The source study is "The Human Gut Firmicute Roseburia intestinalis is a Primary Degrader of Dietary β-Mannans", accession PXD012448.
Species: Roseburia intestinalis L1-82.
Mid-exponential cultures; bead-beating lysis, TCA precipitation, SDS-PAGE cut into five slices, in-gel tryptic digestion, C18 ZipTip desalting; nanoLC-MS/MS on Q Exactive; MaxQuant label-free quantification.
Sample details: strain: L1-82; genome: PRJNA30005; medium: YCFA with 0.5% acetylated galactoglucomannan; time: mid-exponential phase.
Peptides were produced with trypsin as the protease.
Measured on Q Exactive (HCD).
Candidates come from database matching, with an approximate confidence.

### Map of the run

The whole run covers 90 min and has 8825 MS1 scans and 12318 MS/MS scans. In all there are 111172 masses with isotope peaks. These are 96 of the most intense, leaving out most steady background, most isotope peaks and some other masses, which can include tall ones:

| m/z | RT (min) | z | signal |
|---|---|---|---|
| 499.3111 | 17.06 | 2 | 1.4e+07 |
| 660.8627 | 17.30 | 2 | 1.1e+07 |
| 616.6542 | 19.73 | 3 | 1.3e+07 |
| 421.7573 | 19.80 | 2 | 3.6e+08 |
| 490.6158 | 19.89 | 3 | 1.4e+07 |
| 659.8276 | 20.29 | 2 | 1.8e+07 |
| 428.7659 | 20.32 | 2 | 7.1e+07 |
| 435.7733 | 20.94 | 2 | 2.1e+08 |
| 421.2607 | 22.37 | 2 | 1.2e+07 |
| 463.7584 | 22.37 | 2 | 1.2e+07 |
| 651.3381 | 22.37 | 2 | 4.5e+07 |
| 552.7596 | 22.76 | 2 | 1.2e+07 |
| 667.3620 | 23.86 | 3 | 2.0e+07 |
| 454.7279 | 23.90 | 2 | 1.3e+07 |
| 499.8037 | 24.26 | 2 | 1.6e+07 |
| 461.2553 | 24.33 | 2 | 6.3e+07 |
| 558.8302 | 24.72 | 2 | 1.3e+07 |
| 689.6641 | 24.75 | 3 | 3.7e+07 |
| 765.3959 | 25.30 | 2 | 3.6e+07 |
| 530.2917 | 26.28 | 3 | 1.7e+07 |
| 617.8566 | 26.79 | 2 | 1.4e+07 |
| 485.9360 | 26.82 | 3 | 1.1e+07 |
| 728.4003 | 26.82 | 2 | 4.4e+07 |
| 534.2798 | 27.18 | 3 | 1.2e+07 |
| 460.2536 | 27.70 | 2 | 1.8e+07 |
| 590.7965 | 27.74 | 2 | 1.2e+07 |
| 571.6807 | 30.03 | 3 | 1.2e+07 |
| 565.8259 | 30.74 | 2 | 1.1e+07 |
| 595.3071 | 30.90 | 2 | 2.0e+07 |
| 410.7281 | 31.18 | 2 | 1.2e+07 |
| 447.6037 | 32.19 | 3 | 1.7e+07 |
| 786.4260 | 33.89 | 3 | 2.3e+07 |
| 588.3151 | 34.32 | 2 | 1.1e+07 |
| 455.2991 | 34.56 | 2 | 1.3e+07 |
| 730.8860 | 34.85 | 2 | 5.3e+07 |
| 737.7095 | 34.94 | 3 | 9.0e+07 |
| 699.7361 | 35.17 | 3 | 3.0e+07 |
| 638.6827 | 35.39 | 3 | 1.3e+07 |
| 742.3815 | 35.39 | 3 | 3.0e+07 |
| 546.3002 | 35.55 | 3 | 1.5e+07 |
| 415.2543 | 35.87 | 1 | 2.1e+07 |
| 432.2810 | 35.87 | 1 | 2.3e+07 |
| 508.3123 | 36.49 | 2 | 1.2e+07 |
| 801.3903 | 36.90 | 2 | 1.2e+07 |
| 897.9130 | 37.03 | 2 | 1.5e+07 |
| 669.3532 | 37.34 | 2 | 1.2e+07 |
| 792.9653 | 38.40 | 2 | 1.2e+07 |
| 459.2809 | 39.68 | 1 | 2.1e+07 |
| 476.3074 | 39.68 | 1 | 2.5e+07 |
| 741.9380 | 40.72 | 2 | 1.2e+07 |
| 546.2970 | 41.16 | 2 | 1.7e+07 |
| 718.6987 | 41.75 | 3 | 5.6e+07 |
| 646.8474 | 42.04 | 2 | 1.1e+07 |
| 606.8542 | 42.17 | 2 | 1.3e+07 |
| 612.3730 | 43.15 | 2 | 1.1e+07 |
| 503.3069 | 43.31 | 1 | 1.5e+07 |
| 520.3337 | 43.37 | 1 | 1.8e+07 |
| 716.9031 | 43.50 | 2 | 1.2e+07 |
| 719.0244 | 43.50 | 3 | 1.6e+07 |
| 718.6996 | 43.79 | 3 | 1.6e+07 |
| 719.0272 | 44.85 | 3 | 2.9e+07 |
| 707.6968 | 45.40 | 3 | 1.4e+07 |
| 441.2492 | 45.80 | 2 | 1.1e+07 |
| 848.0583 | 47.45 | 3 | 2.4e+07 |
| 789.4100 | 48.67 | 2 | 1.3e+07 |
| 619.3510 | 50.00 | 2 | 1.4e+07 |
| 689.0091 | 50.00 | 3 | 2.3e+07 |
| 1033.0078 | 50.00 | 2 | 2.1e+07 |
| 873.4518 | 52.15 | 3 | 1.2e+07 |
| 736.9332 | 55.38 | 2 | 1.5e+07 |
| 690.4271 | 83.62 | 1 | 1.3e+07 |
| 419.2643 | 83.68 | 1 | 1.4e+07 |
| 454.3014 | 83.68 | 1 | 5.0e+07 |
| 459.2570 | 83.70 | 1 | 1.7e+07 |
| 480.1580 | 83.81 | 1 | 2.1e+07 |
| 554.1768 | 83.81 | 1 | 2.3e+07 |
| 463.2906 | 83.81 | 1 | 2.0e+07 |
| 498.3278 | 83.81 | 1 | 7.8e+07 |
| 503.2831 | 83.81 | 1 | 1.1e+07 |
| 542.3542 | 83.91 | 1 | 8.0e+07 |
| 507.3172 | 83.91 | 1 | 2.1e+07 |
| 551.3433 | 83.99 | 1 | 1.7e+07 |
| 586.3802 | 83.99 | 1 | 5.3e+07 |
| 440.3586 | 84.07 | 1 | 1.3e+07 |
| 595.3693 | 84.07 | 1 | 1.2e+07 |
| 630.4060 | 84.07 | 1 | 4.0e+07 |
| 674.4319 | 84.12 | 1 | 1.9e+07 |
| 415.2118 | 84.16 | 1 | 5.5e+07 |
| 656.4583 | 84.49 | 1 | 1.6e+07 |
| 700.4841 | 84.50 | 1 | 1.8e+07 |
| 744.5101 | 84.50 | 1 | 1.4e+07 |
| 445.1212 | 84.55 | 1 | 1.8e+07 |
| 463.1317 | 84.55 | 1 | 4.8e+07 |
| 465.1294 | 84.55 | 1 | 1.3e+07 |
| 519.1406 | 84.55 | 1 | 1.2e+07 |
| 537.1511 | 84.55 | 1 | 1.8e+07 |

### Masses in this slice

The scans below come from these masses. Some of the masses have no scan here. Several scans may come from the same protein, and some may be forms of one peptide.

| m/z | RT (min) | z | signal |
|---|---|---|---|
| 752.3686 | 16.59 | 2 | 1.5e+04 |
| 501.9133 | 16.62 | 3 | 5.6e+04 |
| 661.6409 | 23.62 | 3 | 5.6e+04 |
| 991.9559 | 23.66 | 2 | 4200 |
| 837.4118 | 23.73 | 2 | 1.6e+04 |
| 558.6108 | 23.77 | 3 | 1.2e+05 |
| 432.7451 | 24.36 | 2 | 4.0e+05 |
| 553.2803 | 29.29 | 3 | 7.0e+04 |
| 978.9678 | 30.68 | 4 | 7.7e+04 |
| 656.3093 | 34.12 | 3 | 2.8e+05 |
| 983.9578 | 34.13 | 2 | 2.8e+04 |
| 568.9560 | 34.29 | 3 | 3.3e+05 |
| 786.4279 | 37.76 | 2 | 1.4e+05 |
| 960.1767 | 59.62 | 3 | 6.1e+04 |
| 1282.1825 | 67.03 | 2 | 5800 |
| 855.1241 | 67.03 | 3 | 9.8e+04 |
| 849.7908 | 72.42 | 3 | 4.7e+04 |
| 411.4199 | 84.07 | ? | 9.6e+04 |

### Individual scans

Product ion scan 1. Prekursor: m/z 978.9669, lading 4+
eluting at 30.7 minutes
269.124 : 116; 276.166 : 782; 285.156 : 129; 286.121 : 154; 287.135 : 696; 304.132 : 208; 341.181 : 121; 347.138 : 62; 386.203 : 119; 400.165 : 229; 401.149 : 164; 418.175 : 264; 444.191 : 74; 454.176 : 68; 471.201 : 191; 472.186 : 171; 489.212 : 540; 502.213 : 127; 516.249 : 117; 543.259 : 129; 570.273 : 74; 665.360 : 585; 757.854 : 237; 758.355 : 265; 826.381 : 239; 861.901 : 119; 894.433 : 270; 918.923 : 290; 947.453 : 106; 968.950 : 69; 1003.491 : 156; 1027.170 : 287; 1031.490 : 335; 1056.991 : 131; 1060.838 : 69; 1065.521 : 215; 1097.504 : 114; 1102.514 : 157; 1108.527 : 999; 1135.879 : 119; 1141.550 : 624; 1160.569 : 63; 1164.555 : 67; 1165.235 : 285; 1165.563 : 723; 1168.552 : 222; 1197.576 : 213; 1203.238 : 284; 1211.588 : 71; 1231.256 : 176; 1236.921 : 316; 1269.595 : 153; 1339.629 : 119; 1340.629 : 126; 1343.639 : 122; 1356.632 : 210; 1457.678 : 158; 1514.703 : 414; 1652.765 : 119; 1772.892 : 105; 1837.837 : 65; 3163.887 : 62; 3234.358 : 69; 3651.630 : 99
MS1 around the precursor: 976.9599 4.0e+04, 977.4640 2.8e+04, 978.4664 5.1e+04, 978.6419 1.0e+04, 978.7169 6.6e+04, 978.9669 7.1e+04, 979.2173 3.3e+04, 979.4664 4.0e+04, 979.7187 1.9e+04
Peak assignments: 269.12 = internal-TNA-H2O, 276.17 = y2+, 285.16 = internal-NAV, 286.12 = b3-H2O+, 287.14 = internal-TNA, 304.13 = b3+, 347.14 = internal-MTN, 386.20 = internal-TNAV, 400.17 = b4-H2O+, 401.15 = b4-NH3+, 418.18 = b4+, 471.20 = b5-H2O+, 472.19 = b5-NH3+, 489.21 = b5+, 516.25 = y8++, 570.27 = b6-H2O+, 665.36 = y5+, 757.85 = y13++, 758.36 = y13++ isotope, 826.38 = y14++, 861.90 = y15++, 894.43 = y7+, 918.92 = y16++, 947.45 = y24+++, 1031.49 = y8+, 1056.99 = y18++, 1168.55 = y9+, 1211.59 = b12-H2O+, 1269.60 = y10+, 1356.63 = y11+, 1457.68 = y12+, 1514.70 = y13+
Likeliest peptide: AMTNAVEDAGIRP(+15.99)EEVTYINAHGTSTHHNDLFETR
Estimated probability: 0.99

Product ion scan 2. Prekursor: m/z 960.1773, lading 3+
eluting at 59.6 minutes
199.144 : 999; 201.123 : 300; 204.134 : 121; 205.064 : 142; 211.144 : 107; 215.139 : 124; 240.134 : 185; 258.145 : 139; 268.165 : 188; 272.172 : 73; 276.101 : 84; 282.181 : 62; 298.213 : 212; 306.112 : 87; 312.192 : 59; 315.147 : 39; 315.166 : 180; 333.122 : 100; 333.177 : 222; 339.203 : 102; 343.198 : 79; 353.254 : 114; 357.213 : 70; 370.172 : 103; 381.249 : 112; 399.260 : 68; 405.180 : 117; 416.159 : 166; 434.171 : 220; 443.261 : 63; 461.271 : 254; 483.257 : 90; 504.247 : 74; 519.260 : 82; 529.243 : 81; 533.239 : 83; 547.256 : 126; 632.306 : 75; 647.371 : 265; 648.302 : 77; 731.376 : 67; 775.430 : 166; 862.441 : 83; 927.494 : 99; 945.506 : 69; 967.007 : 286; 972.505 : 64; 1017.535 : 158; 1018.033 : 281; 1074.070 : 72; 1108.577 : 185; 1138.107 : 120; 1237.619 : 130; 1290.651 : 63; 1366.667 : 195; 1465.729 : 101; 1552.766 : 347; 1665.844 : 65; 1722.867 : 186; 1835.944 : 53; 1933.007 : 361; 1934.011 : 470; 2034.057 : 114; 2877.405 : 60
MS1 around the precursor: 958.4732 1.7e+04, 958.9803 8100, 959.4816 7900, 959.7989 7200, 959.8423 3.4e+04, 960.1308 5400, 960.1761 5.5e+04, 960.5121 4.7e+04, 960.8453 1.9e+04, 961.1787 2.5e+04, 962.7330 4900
Peak assignments: 199.14 = b2+, 201.12 = internal-VT, 204.13 = y2+, 205.06 = internal-GM(+15.99), 211.14 = internal-PI, 215.14 = internal-IT, 240.13 = internal-KE-H2O, 258.15 = internal-KE, 268.17 = internal-PIG, 276.10 = internal-M(+15.99)GA, 298.21 = b3+, 306.11 = internal-TGM(+15.99), 312.19 = internal-ITP, 315.15 = internal-WQ, 315.17 = y3-H2O+, 333.12 = internal-GM(+15.99)GA, 333.18 = y3+, 339.20 = internal-VKE-H2O, 343.20 = internal-GAIT, 357.21 = internal-VKE, 381.25 = b4-H2O+, 399.26 = b4+, 405.18 = internal-VTGM(+15.99), 443.26 = y4-H2O+, 461.27 = y4+, 647.37 = y6+, 731.38 = b8+, 775.43 = y7+, 927.49 = b10-H2O+, 945.51 = b10+, 967.01 = y17++, 1017.54 = y18++, 1018.03 = y18++ isotope, 1074.07 = y19++, 1108.58 = y9+, 1138.11 = y21++, 1237.62 = y10+, 1290.65 = y24++, 1366.67 = y11+, 1465.73 = y12+, 1552.77 = y13+, 1665.84 = y14+, 1722.87 = y15+, 1835.94 = y16+, 1933.01 = y17+, 1934.01 = y17+ isotope, 2034.06 = y18+
Likeliest peptide: VVVTGM(+15.99)GAITPIGLSVEEFWQSVKEGK at M+1
Estimated probability: 0.99

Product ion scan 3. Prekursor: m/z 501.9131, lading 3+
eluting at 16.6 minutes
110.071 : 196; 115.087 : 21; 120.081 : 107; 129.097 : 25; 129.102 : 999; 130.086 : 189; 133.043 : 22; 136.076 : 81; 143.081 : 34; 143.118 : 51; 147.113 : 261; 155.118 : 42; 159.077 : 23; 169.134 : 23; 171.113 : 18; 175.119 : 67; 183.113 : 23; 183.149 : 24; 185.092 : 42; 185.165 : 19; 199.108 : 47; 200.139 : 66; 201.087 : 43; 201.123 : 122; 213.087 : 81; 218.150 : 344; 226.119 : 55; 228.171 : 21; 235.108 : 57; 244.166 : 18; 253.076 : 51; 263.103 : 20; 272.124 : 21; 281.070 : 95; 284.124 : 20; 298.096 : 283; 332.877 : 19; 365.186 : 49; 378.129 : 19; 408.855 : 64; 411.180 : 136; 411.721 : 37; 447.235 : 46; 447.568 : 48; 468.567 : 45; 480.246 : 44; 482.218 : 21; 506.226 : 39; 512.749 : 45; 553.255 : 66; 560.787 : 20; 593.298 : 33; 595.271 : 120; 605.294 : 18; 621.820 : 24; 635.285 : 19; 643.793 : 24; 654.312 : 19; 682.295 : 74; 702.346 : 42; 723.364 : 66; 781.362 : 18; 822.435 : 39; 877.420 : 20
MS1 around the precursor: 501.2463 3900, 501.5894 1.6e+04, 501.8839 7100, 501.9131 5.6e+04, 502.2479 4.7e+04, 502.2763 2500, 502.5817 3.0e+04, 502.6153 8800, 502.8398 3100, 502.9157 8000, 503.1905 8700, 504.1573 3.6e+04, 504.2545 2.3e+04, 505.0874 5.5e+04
Peak assignments: 110.07 = imm(H), 115.09 = internal-AA-CO, 120.08 = imm(F), 129.10 = y1-H2O+, 130.09 = y1-NH3+, 133.04 = a1+, 143.08 = internal-AA, 147.11 = y1+, 200.14 = y2-H2O+, 201.09 = internal-AE, 201.12 = y2-NH3+, 218.15 = y2+, 228.17 = internal-VK, 235.11 = internal-DF-CO, 263.10 = internal-DF, 272.12 = internal-AAE, 298.10 = b2+, 365.19 = y10+++, 378.13 = internal-DFD, 411.18 = b3+, 411.72 = y7++, 480.25 = y4+, 482.22 = b4+, 506.23 = internal-KDFD, 512.75 = b9++, 553.26 = b5+, 595.27 = y5+, 635.29 = b11-NH3++, 643.79 = b11++, 682.30 = b6+, 723.36 = y6+, 781.36 = b7+, 822.44 = y7+
Likeliest peptide: C(+57.02)HLAAEVKDFDAK
Estimated probability: 0.99

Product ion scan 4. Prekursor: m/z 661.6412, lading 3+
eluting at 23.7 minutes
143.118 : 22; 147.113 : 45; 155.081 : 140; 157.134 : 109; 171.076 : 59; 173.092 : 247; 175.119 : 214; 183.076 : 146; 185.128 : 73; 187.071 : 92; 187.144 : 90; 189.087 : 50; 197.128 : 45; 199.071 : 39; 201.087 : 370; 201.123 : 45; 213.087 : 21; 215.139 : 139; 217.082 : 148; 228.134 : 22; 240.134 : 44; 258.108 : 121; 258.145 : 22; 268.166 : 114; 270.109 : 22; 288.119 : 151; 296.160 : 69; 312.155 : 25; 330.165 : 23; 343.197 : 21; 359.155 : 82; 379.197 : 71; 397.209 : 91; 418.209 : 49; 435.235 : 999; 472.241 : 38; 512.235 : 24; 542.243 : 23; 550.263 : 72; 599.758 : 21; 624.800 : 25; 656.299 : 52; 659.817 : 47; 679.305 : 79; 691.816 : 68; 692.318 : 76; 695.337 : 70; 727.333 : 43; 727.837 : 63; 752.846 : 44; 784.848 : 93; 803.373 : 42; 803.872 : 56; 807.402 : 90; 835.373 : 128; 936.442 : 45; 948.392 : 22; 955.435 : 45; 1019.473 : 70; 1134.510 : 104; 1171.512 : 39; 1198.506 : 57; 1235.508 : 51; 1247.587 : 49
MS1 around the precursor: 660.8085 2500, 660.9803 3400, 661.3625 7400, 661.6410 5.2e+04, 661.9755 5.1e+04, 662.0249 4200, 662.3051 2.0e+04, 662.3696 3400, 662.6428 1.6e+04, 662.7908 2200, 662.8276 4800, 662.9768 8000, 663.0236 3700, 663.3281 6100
Peak assignments: 157.13 = internal-AI-CO, 173.09 = a2+, 175.12 = y1+, 183.08 = b2-H2O+, 185.13 = internal-AI, 187.07 = internal-DA, 187.14 = internal-IT-CO, 189.09 = internal-TD-CO, 197.13 = internal-IT-H2O, 199.07 = internal-TD-H2O, 201.09 = b2+, 213.09 = internal-DP, 215.14 = internal-IT, 217.08 = internal-TD, 240.13 = internal-EK-H2O, 258.11 = internal-DAA, 258.15 = internal-EK, 270.11 = internal-TDA-H2O, 288.12 = internal-TDA, 296.16 = b3-H2O+, 312.16 = internal-ITD-H2O, 330.17 = internal-ITD, 359.16 = internal-TDAA, 397.21 = b4-H2O+, 418.21 = y3-NH3+, 435.24 = y3+, 512.24 = b5-H2O+, 542.24 = y8++, 550.26 = y4+, 599.76 = y9++, 656.30 = y10++, 659.82 = y11-CH4SO++, 679.31 = y5+, 691.82 = y11++, 692.32 = y11++ isotope, 695.34 = y12-CH4SO++, 727.33 = y12++, 727.84 = y12++ isotope, 752.85 = y13-CH4SO++, 784.85 = y13++, 803.37 = y14-CH4SO++, 803.87 = y14-CH4SO++ isotope, 807.40 = y6+, 835.37 = y14++, 936.44 = y7+, 1019.47 = y8-CH4SO+, 1134.51 = y9-CH4SO+, 1198.51 = y9+, 1247.59 = y10-CH4SO+
Likeliest peptide: EAITDAALDM(+15.99)EKEDPYR
Estimated probability: 0.99

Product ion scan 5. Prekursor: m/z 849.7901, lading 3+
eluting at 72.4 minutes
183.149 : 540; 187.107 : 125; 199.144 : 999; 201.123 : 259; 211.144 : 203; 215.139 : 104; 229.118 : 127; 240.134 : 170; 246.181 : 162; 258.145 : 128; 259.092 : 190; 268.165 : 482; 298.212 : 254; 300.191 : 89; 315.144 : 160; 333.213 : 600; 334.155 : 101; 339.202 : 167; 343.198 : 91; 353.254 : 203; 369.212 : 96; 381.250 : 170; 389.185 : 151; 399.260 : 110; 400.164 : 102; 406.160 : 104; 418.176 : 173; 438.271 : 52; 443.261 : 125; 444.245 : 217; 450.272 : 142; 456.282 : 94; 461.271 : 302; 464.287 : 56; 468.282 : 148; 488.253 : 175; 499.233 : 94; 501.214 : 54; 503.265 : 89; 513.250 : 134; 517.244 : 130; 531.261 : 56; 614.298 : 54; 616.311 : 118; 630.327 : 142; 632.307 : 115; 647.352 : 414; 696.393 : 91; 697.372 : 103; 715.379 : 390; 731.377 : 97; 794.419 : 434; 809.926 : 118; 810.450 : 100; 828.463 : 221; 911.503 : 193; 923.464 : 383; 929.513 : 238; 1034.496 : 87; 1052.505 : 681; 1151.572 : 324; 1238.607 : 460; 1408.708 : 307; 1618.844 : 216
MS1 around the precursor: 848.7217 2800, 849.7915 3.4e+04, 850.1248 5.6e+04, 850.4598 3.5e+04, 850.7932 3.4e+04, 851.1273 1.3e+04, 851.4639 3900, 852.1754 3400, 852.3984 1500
Peak assignments: 183.15 = internal-PI-CO, 187.11 = internal-SV, 199.14 = b2+, 201.12 = internal-VT, 211.14 = internal-PI, 215.14 = internal-IT, 229.12 = internal-VE, 240.13 = internal-VTG-H2O, 246.18 = y2+, 258.15 = internal-VTG, 259.09 = internal-EE, 268.17 = internal-PIG, 298.21 = b3+, 300.19 = internal-VVT, 315.14 = internal-WQ, 333.21 = y3+, 334.16 = internal-FW, 343.20 = internal-GAIT, 369.21 = internal-TPIG, 381.25 = b4-H2O+, 389.19 = internal-VTGM, 399.26 = b4+, 406.16 = internal-EEF, 438.27 = b5-H2O+, 443.26 = y4-H2O+, 444.25 = y4-NH3+, 456.28 = b5+, 461.27 = y4+, 468.28 = internal-PIGLS, 630.33 = y5-NH3+, 647.35 = y5+, 697.37 = b8-H2O+, 715.38 = b8+, 794.42 = y6+, 809.93 = y14++, 810.45 = b9-H2O+, 828.46 = b9+, 911.50 = b10-H2O+, 923.46 = y7+, 929.51 = b10+, 1034.50 = y8-H2O+, 1052.51 = y8+, 1151.57 = y9+, 1238.61 = y10+, 1408.71 = y12+, 1618.84 = y14+
Likeliest peptide: VVVTGMGAITPIGLSVEEFWQSVK
Estimated probability: 0.99

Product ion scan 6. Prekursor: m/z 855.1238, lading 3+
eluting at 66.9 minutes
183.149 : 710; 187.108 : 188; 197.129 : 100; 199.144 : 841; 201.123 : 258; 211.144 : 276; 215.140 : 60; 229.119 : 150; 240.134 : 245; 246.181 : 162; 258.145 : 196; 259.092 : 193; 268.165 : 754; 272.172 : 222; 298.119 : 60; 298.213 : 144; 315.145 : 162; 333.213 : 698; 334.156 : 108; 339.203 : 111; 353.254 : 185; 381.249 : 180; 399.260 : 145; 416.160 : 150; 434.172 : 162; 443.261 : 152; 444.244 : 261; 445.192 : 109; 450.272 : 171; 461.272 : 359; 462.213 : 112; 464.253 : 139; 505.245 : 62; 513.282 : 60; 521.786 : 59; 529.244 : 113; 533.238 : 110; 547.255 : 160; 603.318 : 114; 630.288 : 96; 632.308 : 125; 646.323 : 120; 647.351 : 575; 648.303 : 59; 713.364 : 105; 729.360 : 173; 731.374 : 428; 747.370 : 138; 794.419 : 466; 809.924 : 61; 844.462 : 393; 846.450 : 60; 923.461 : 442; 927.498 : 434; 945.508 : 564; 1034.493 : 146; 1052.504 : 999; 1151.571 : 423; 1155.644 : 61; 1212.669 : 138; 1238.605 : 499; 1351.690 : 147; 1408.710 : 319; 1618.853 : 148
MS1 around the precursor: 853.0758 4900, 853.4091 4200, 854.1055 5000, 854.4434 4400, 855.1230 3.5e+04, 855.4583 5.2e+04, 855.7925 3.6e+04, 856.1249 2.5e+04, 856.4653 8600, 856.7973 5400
Against scan 5, this peptide measures about 16.00 Da heavier. Recurring here: that scan's y6+, y7+, y8+, y9+, y10+, y12+, y14+ and y14++. Moved by the same mass: that scan's b8+ to 731.37, b9+ to 844.46, b10+ to 945.51.
Peak assignments: 183.15 = internal-PI-CO, 187.11 = internal-SV, 197.13 = internal-IT-H2O, 199.14 = b2+, 201.12 = internal-VT, 211.14 = internal-PI, 215.14 = internal-IT, 229.12 = internal-VE, 240.13 = internal-VTG-H2O, 246.18 = y2+, 258.15 = internal-VTG, 259.09 = internal-EE, 268.17 = internal-PIG, 298.21 = b3+, 315.15 = internal-WQ, 333.21 = y3+, 334.16 = internal-FW, 381.25 = b4-H2O+, 399.26 = b4+, 443.26 = y4-H2O+, 444.24 = y4-NH3+, 445.19 = internal-SVEE, 461.27 = y4+, 462.21 = internal-FWQ, 603.32 = b6+, 647.35 = y5+, 713.36 = b8-H2O+, 731.37 = b8+, 794.42 = y6+, 809.92 = y14++, 844.46 = b9+, 923.46 = y7+, 927.50 = b10-H2O+, 945.51 = b10+, 1034.49 = y8-H2O+, 1052.50 = y8+, 1151.57 = y9+, 1155.64 = b12+, 1212.67 = b13+, 1238.61 = y10+, 1351.69 = y11+, 1408.71 = y12+, 1618.85 = y14+
Likeliest peptide: VVVTGM(+15.99)GAITPIGLSVEEFWQSVK
Estimated probability: 0.99

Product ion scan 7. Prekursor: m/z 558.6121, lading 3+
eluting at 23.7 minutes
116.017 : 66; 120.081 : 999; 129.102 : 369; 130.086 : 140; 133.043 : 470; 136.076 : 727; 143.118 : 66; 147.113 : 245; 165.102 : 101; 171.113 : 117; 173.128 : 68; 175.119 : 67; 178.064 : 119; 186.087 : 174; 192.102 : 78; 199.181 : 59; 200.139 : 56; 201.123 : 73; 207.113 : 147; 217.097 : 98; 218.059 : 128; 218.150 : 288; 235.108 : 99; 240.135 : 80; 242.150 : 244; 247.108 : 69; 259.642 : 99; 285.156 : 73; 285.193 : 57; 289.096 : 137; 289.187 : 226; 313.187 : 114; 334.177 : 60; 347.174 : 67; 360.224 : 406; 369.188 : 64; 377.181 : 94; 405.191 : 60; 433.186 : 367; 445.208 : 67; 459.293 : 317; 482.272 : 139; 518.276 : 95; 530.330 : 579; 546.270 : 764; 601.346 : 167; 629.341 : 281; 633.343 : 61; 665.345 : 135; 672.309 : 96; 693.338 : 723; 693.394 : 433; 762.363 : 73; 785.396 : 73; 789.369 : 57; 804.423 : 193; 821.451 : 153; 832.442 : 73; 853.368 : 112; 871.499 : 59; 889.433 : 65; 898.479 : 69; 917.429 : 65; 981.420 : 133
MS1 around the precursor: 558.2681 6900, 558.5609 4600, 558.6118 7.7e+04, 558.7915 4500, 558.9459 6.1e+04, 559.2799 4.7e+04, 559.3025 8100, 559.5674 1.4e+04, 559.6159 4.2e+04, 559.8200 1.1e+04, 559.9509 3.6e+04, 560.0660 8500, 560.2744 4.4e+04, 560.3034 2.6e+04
Peak assignments: 120.08 = imm(F), 129.10 = y1-H2O+, 130.09 = y1-NH3+, 133.04 = imm(C(cam)), 136.08 = imm(Y), 143.12 = internal-AV-CO, 147.11 = y1+, 171.11 = internal-AV, 200.14 = y2-H2O+, 201.12 = y2-NH3+, 207.11 = internal-YA-CO, 217.10 = b3++, 218.15 = y2+, 235.11 = internal-YA, 242.15 = internal-AVA, 289.10 = internal-C(+57.02)Q, 289.19 = y3+, 313.19 = internal-AVAA, 334.18 = internal-YAV, 347.17 = b5++, 360.22 = y4+, 369.19 = b3-CH4SO+, 405.19 = a3+, 433.19 = b3+, 459.29 = y5+, 482.27 = b4-CH4SO+, 518.28 = a4+, 530.33 = y6+, 546.27 = b4+, 629.34 = b5-CH4SO+, 665.35 = a5+, 693.34 = b5+, 693.39 = y7+, 789.37 = b6-CH4SO+, 804.42 = y8-NH3+, 821.45 = y8+, 853.37 = b6+, 917.43 = b7-CH4SO+, 981.42 = b7+
Likeliest peptide: RM(+15.99)ELFC(+57.02)QYAVAAAK
Estimated probability: 0.99

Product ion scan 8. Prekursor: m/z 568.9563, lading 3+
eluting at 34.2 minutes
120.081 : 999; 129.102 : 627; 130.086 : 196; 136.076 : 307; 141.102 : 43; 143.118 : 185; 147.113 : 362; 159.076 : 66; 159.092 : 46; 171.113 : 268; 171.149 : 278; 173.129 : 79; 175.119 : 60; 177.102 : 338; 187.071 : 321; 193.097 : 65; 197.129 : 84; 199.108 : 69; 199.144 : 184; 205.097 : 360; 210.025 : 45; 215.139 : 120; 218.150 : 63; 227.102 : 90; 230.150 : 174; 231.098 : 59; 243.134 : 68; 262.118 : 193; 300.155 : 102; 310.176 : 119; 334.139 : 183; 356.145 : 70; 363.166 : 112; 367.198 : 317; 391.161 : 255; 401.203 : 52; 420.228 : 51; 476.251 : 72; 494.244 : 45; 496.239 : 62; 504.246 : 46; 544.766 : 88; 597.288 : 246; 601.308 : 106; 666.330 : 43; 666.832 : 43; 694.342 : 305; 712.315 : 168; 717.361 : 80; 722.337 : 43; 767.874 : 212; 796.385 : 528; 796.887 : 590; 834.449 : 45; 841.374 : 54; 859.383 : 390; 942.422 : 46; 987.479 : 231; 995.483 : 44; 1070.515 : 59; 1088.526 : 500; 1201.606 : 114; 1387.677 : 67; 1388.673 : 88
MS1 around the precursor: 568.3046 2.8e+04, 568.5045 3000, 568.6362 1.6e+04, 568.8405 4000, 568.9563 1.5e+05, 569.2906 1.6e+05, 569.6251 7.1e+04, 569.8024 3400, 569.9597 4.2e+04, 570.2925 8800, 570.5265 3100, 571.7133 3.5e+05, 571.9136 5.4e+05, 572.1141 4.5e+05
Peak assignments: 120.08 = imm(F), 129.10 = y1-H2O+, 130.09 = y1-NH3+, 136.08 = imm(Y), 143.12 = a2+, 147.11 = y1+, 159.08 = internal-GE-CO, 171.11 = b2+, 177.10 = internal-GF-CO, 187.07 = internal-GE, 197.13 = internal-IT-H2O, 205.10 = internal-GF, 215.14 = internal-IT, 230.15 = internal-TK, 231.10 = internal-TE, 243.13 = internal-EI, 262.12 = internal-GFG, 300.16 = internal-GEI, 310.18 = y2+, 334.14 = internal-FGE, 367.20 = y3+, 391.16 = internal-GFGE, 401.20 = internal-GEIT, 476.25 = a5+, 494.24 = y8++, 496.24 = y4+, 504.25 = b5+, 544.77 = y9++, 597.29 = y5+, 601.31 = y10++, 694.34 = y12++, 712.32 = y6+, 767.87 = y13++, 796.39 = y14++, 796.89 = y14++ isotope, 841.37 = y7-H2O+, 859.38 = y7+, 987.48 = y8+, 1070.52 = y9-H2O+, 1088.53 = y9+, 1201.61 = y10+, 1387.68 = y12+, 1388.67 = y12+ isotope
Likeliest peptide: IGFGEITKFDTEGYK
Estimated probability: 0.99

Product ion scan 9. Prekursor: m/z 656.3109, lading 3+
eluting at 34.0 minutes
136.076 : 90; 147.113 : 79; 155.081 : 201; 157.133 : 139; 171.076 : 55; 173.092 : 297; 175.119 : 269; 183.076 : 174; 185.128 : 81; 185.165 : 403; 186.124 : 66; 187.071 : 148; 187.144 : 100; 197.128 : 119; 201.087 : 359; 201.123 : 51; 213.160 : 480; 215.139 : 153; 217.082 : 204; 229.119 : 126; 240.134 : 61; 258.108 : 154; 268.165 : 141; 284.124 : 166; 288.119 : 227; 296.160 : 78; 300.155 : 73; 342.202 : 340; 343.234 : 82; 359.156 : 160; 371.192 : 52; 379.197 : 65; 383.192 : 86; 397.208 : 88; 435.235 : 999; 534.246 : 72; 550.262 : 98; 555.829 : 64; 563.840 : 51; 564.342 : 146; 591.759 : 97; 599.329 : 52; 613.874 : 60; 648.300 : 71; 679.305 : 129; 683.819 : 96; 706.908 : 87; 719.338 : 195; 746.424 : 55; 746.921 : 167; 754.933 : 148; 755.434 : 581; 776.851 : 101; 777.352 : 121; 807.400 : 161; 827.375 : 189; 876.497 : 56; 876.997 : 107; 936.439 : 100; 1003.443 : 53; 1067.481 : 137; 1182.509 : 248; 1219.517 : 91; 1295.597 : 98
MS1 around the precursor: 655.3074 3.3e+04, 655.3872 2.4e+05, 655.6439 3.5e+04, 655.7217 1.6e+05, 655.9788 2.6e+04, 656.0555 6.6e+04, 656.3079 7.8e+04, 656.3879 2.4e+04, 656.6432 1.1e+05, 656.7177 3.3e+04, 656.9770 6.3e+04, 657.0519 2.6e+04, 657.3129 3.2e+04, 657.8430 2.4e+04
Compared with scan 4, the neutral mass is about 15.99 Da lighter. The peaks in common include that scan's b2+, y1+, y3+, y4+, y5+, y6+ and y7+. Shifted by that mass, divided by the ion's charge: scan 4's y8++ to 534.25, y9+ to 1182.51, y9++ to 591.76, y10++ to 648.30, y11++ to 683.82.
Peak assignments: 136.08 = imm(Y), 157.13 = internal-AI-CO, 173.09 = a2+, 175.12 = y1+, 183.08 = b2-H2O+, 185.13 = internal-AI, 187.07 = internal-DA, 187.14 = internal-IT-CO, 197.13 = internal-IT-H2O, 201.09 = b2+, 201.12 = internal-LD-CO, 215.14 = internal-IT, 217.08 = internal-TD, 229.12 = internal-LD, 258.11 = internal-DAA, 288.12 = internal-TDA, 296.16 = b3-H2O+, 300.16 = internal-ALD, 359.16 = internal-TDAA, 371.19 = internal-DAAL, 397.21 = b4-H2O+, 435.24 = y3+, 534.25 = y8++, 550.26 = y4+, 591.76 = y9++, 648.30 = y10++, 679.31 = y5+, 683.82 = y11++, 719.34 = y12++, 776.85 = y13++, 777.35 = y13++ isotope, 807.40 = y6+, 827.38 = y14++, 936.44 = y7+, 1067.48 = y8+, 1182.51 = y9+, 1295.60 = y10+
Likeliest peptide: EAITDAALDMEKEDPYR
Estimated probability: 0.99

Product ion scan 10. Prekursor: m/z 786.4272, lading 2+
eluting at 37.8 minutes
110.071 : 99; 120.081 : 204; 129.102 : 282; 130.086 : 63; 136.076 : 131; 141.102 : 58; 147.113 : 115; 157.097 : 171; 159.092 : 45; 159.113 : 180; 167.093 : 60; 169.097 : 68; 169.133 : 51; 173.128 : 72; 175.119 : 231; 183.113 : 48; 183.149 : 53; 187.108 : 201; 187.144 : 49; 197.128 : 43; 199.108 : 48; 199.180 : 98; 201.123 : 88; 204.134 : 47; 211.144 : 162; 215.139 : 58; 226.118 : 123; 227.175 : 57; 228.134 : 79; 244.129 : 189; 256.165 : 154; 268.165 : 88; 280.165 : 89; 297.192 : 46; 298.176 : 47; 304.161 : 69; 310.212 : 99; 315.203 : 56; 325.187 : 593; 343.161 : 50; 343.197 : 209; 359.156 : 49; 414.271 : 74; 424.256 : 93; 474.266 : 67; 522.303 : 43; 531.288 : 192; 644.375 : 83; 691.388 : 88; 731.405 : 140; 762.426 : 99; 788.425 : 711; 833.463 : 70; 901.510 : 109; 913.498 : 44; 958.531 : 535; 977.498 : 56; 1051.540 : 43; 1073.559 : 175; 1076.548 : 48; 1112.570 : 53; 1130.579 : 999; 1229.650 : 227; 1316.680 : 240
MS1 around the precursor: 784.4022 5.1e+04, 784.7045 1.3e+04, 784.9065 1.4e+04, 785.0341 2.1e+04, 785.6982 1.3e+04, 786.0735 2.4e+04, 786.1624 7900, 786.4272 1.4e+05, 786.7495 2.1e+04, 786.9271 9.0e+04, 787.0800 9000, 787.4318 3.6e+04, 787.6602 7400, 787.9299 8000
Peak assignments: 129.10 = a2+, 157.10 = b2+, 159.11 = internal-VS-CO, 169.10 = internal-VS-H2O, 173.13 = internal-SL-CO, 175.12 = y1+, 183.11 = internal-SL-H2O, 187.11 = internal-VS, 201.12 = internal-SL, 226.12 = internal-GVS-H2O, 228.13 = internal-GIG, 244.13 = internal-GVS, 256.17 = b3+, 304.16 = y2+, 315.20 = a4+, 325.19 = b4-H2O+, 343.16 = internal-GN(+0.98)GI, 343.20 = b4+, 359.16 = internal-SVGN(+0.98), 424.26 = b5-H2O+, 474.27 = y4+, 531.29 = y5+, 644.38 = y6+, 731.41 = y7+, 788.43 = y8+, 901.51 = y9+, 958.53 = y10+, 1073.56 = y11+, 1112.57 = y12-H2O+, 1130.58 = y12+, 1229.65 = y13+, 1316.68 = y14+
Likeliest peptide: VGVSVGN(+0.98)GIGSLGGIER
Estimated probability: 0.99

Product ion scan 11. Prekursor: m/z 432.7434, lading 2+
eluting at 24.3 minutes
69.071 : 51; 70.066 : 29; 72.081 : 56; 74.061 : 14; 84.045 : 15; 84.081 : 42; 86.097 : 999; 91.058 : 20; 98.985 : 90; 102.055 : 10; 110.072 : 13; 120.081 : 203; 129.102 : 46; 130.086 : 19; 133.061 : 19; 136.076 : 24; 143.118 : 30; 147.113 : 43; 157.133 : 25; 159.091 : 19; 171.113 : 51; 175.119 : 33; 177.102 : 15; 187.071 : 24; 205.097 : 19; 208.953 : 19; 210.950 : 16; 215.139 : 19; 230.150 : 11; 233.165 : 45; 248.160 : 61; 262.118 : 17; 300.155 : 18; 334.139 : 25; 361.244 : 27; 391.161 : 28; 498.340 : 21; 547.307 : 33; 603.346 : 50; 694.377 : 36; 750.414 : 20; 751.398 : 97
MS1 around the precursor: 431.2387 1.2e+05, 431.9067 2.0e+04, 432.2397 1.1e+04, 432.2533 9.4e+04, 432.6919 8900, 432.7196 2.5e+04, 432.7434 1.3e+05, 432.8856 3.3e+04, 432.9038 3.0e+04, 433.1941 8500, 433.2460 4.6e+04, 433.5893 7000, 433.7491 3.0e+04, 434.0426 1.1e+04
Compared with scan 8, the neutral mass is about 840.37 Da lighter. Recurring here: scan 8's b2+ and y1+. Shifted by that mass: scan 8's y12+ to 547.31 (y5+ here).
Peak assignments: 74.06 = imm(T), 84.05 = imm(E-H2O), 84.08 = imm(K-NH3), 86.10 = imm(L/I), 102.06 = imm(E), 120.08 = imm(F), 129.10 = y1-H2O+, 130.09 = y1-NH3+, 143.12 = a2+, 147.11 = y1+, 171.11 = b2+, 177.10 = internal-GF-CO, 187.07 = internal-GE, 205.10 = internal-GF, 215.14 = internal-IT, 230.15 = y2-H2O+, 248.16 = y2+, 262.12 = internal-GFG, 300.16 = internal-GEI, 334.14 = internal-FGE, 361.24 = y3+, 391.16 = internal-GFGE, 547.31 = y5+, 694.38 = y6+, 751.40 = y7+
Likeliest peptide: IGFGEITK
Estimated probability: 0.90

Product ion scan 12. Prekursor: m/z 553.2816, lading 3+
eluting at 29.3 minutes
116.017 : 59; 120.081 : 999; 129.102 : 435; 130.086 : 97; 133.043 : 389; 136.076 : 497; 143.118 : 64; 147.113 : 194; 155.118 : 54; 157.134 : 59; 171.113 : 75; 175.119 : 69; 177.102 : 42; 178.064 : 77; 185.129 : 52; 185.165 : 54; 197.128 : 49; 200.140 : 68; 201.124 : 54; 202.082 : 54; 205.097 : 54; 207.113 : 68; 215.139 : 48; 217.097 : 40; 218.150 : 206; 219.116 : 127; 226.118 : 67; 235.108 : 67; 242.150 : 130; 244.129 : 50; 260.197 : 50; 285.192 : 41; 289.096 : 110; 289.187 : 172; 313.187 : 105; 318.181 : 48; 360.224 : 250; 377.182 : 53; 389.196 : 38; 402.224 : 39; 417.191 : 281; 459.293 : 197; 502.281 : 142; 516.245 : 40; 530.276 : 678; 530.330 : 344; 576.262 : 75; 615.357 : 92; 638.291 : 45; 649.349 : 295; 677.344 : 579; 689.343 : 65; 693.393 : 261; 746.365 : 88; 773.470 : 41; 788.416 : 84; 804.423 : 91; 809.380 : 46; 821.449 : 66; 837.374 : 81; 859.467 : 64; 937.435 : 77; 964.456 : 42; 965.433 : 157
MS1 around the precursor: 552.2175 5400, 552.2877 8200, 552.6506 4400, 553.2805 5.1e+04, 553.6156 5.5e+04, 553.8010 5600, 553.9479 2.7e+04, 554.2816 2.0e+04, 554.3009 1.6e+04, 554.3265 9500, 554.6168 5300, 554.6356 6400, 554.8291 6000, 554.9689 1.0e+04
Compared with scan 7, this peptide measures about 15.99 Da lighter. Shared peaks include scan 7's y1+, y2+, y3+, y4+, y5+, y6+, y7+ and y8+. Shifted by that mass: scan 7's b3+ to 417.19, b4+ to 530.28, b5+ to 677.34, b6+ to 837.37, b7+ to 965.43.
Peak assignments: 120.08 = imm(F), 129.10 = y1-H2O+, 130.09 = y1-NH3+, 133.04 = imm(C(cam)), 136.08 = imm(Y), 143.12 = internal-AV-CO, 147.11 = y1+, 171.11 = internal-AV, 200.14 = y2-H2O+, 201.12 = y2-NH3+, 207.11 = internal-YA-CO, 218.15 = y2+, 235.11 = internal-YA, 242.15 = internal-AVA, 289.10 = internal-C(+57.02)Q, 289.19 = y3+, 313.19 = internal-AVAA, 360.22 = y4+, 389.20 = a3+, 417.19 = b3+, 459.29 = y5+, 502.28 = a4+, 530.28 = b4+, 530.33 = y6+, 649.35 = a5+, 677.34 = b5+, 693.39 = y7+, 804.42 = y8-NH3+, 809.38 = a6+, 821.45 = y8+, 837.37 = b6+, 937.44 = a7+, 964.46 = y9-NH3+, 965.43 = b7+
Likeliest peptide: RMELFC(+57.02)QYAVAAAK
Estimated probability: 0.99

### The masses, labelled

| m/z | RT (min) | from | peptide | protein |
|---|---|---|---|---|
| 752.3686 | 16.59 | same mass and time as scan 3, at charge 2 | C(+57.02)HLAAEVKDFDAK | fabF |
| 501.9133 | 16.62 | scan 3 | C(+57.02)HLAAEVKDFDAK | fabF |
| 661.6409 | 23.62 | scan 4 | EAITDAALDM(+15.99)EKEDPYR | fabF |
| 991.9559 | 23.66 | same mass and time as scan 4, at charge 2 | EAITDAALDM(+15.99)EKEDPYR | fabF |
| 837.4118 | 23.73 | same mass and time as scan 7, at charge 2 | RM(+15.99)ELFC(+57.02)QYAVAAAK | fabF |
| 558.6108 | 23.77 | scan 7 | RM(+15.99)ELFC(+57.02)QYAVAAAK | fabF |
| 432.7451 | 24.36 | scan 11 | IGFGEITK | fabF |
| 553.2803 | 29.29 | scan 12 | RMELFC(+57.02)QYAVAAAK | fabF |
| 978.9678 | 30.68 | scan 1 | AMTNAVEDAGIRP(+15.99)EEVTYINAHGTSTHHNDLFETR | a variant or close relative of fabF |
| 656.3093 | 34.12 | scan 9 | EAITDAALDMEKEDPYR | fabF |
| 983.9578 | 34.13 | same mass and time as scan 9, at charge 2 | EAITDAALDMEKEDPYR | fabF |
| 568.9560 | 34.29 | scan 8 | IGFGEITKFDTEGYK | fabF |
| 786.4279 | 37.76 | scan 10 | VGVSVGN(+0.98)GIGSLGGIER | fabF |
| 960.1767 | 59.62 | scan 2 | VVVTGM(+15.99)GAITPIGLSVEEFWQSVKEGK at M+1 | fabF |
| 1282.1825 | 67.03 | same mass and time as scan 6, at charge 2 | VVVTGM(+15.99)GAITPIGLSVEEFWQSVK | fabF |
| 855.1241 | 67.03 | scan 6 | VVVTGM(+15.99)GAITPIGLSVEEFWQSVK | fabF |
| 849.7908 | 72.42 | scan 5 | VVVTGMGAITPIGLSVEEFWQSVK | fabF |
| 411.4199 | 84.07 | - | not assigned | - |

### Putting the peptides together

- Scans 1, 2, 3, 4, 5, 6, 7, 8, 9, 10, 11 and 12: 9 peptides of 3-oxoacyl-[acyl-carrier-protein] synthase 2 (fabF, A0AAQ2Z629) or of its close relatives.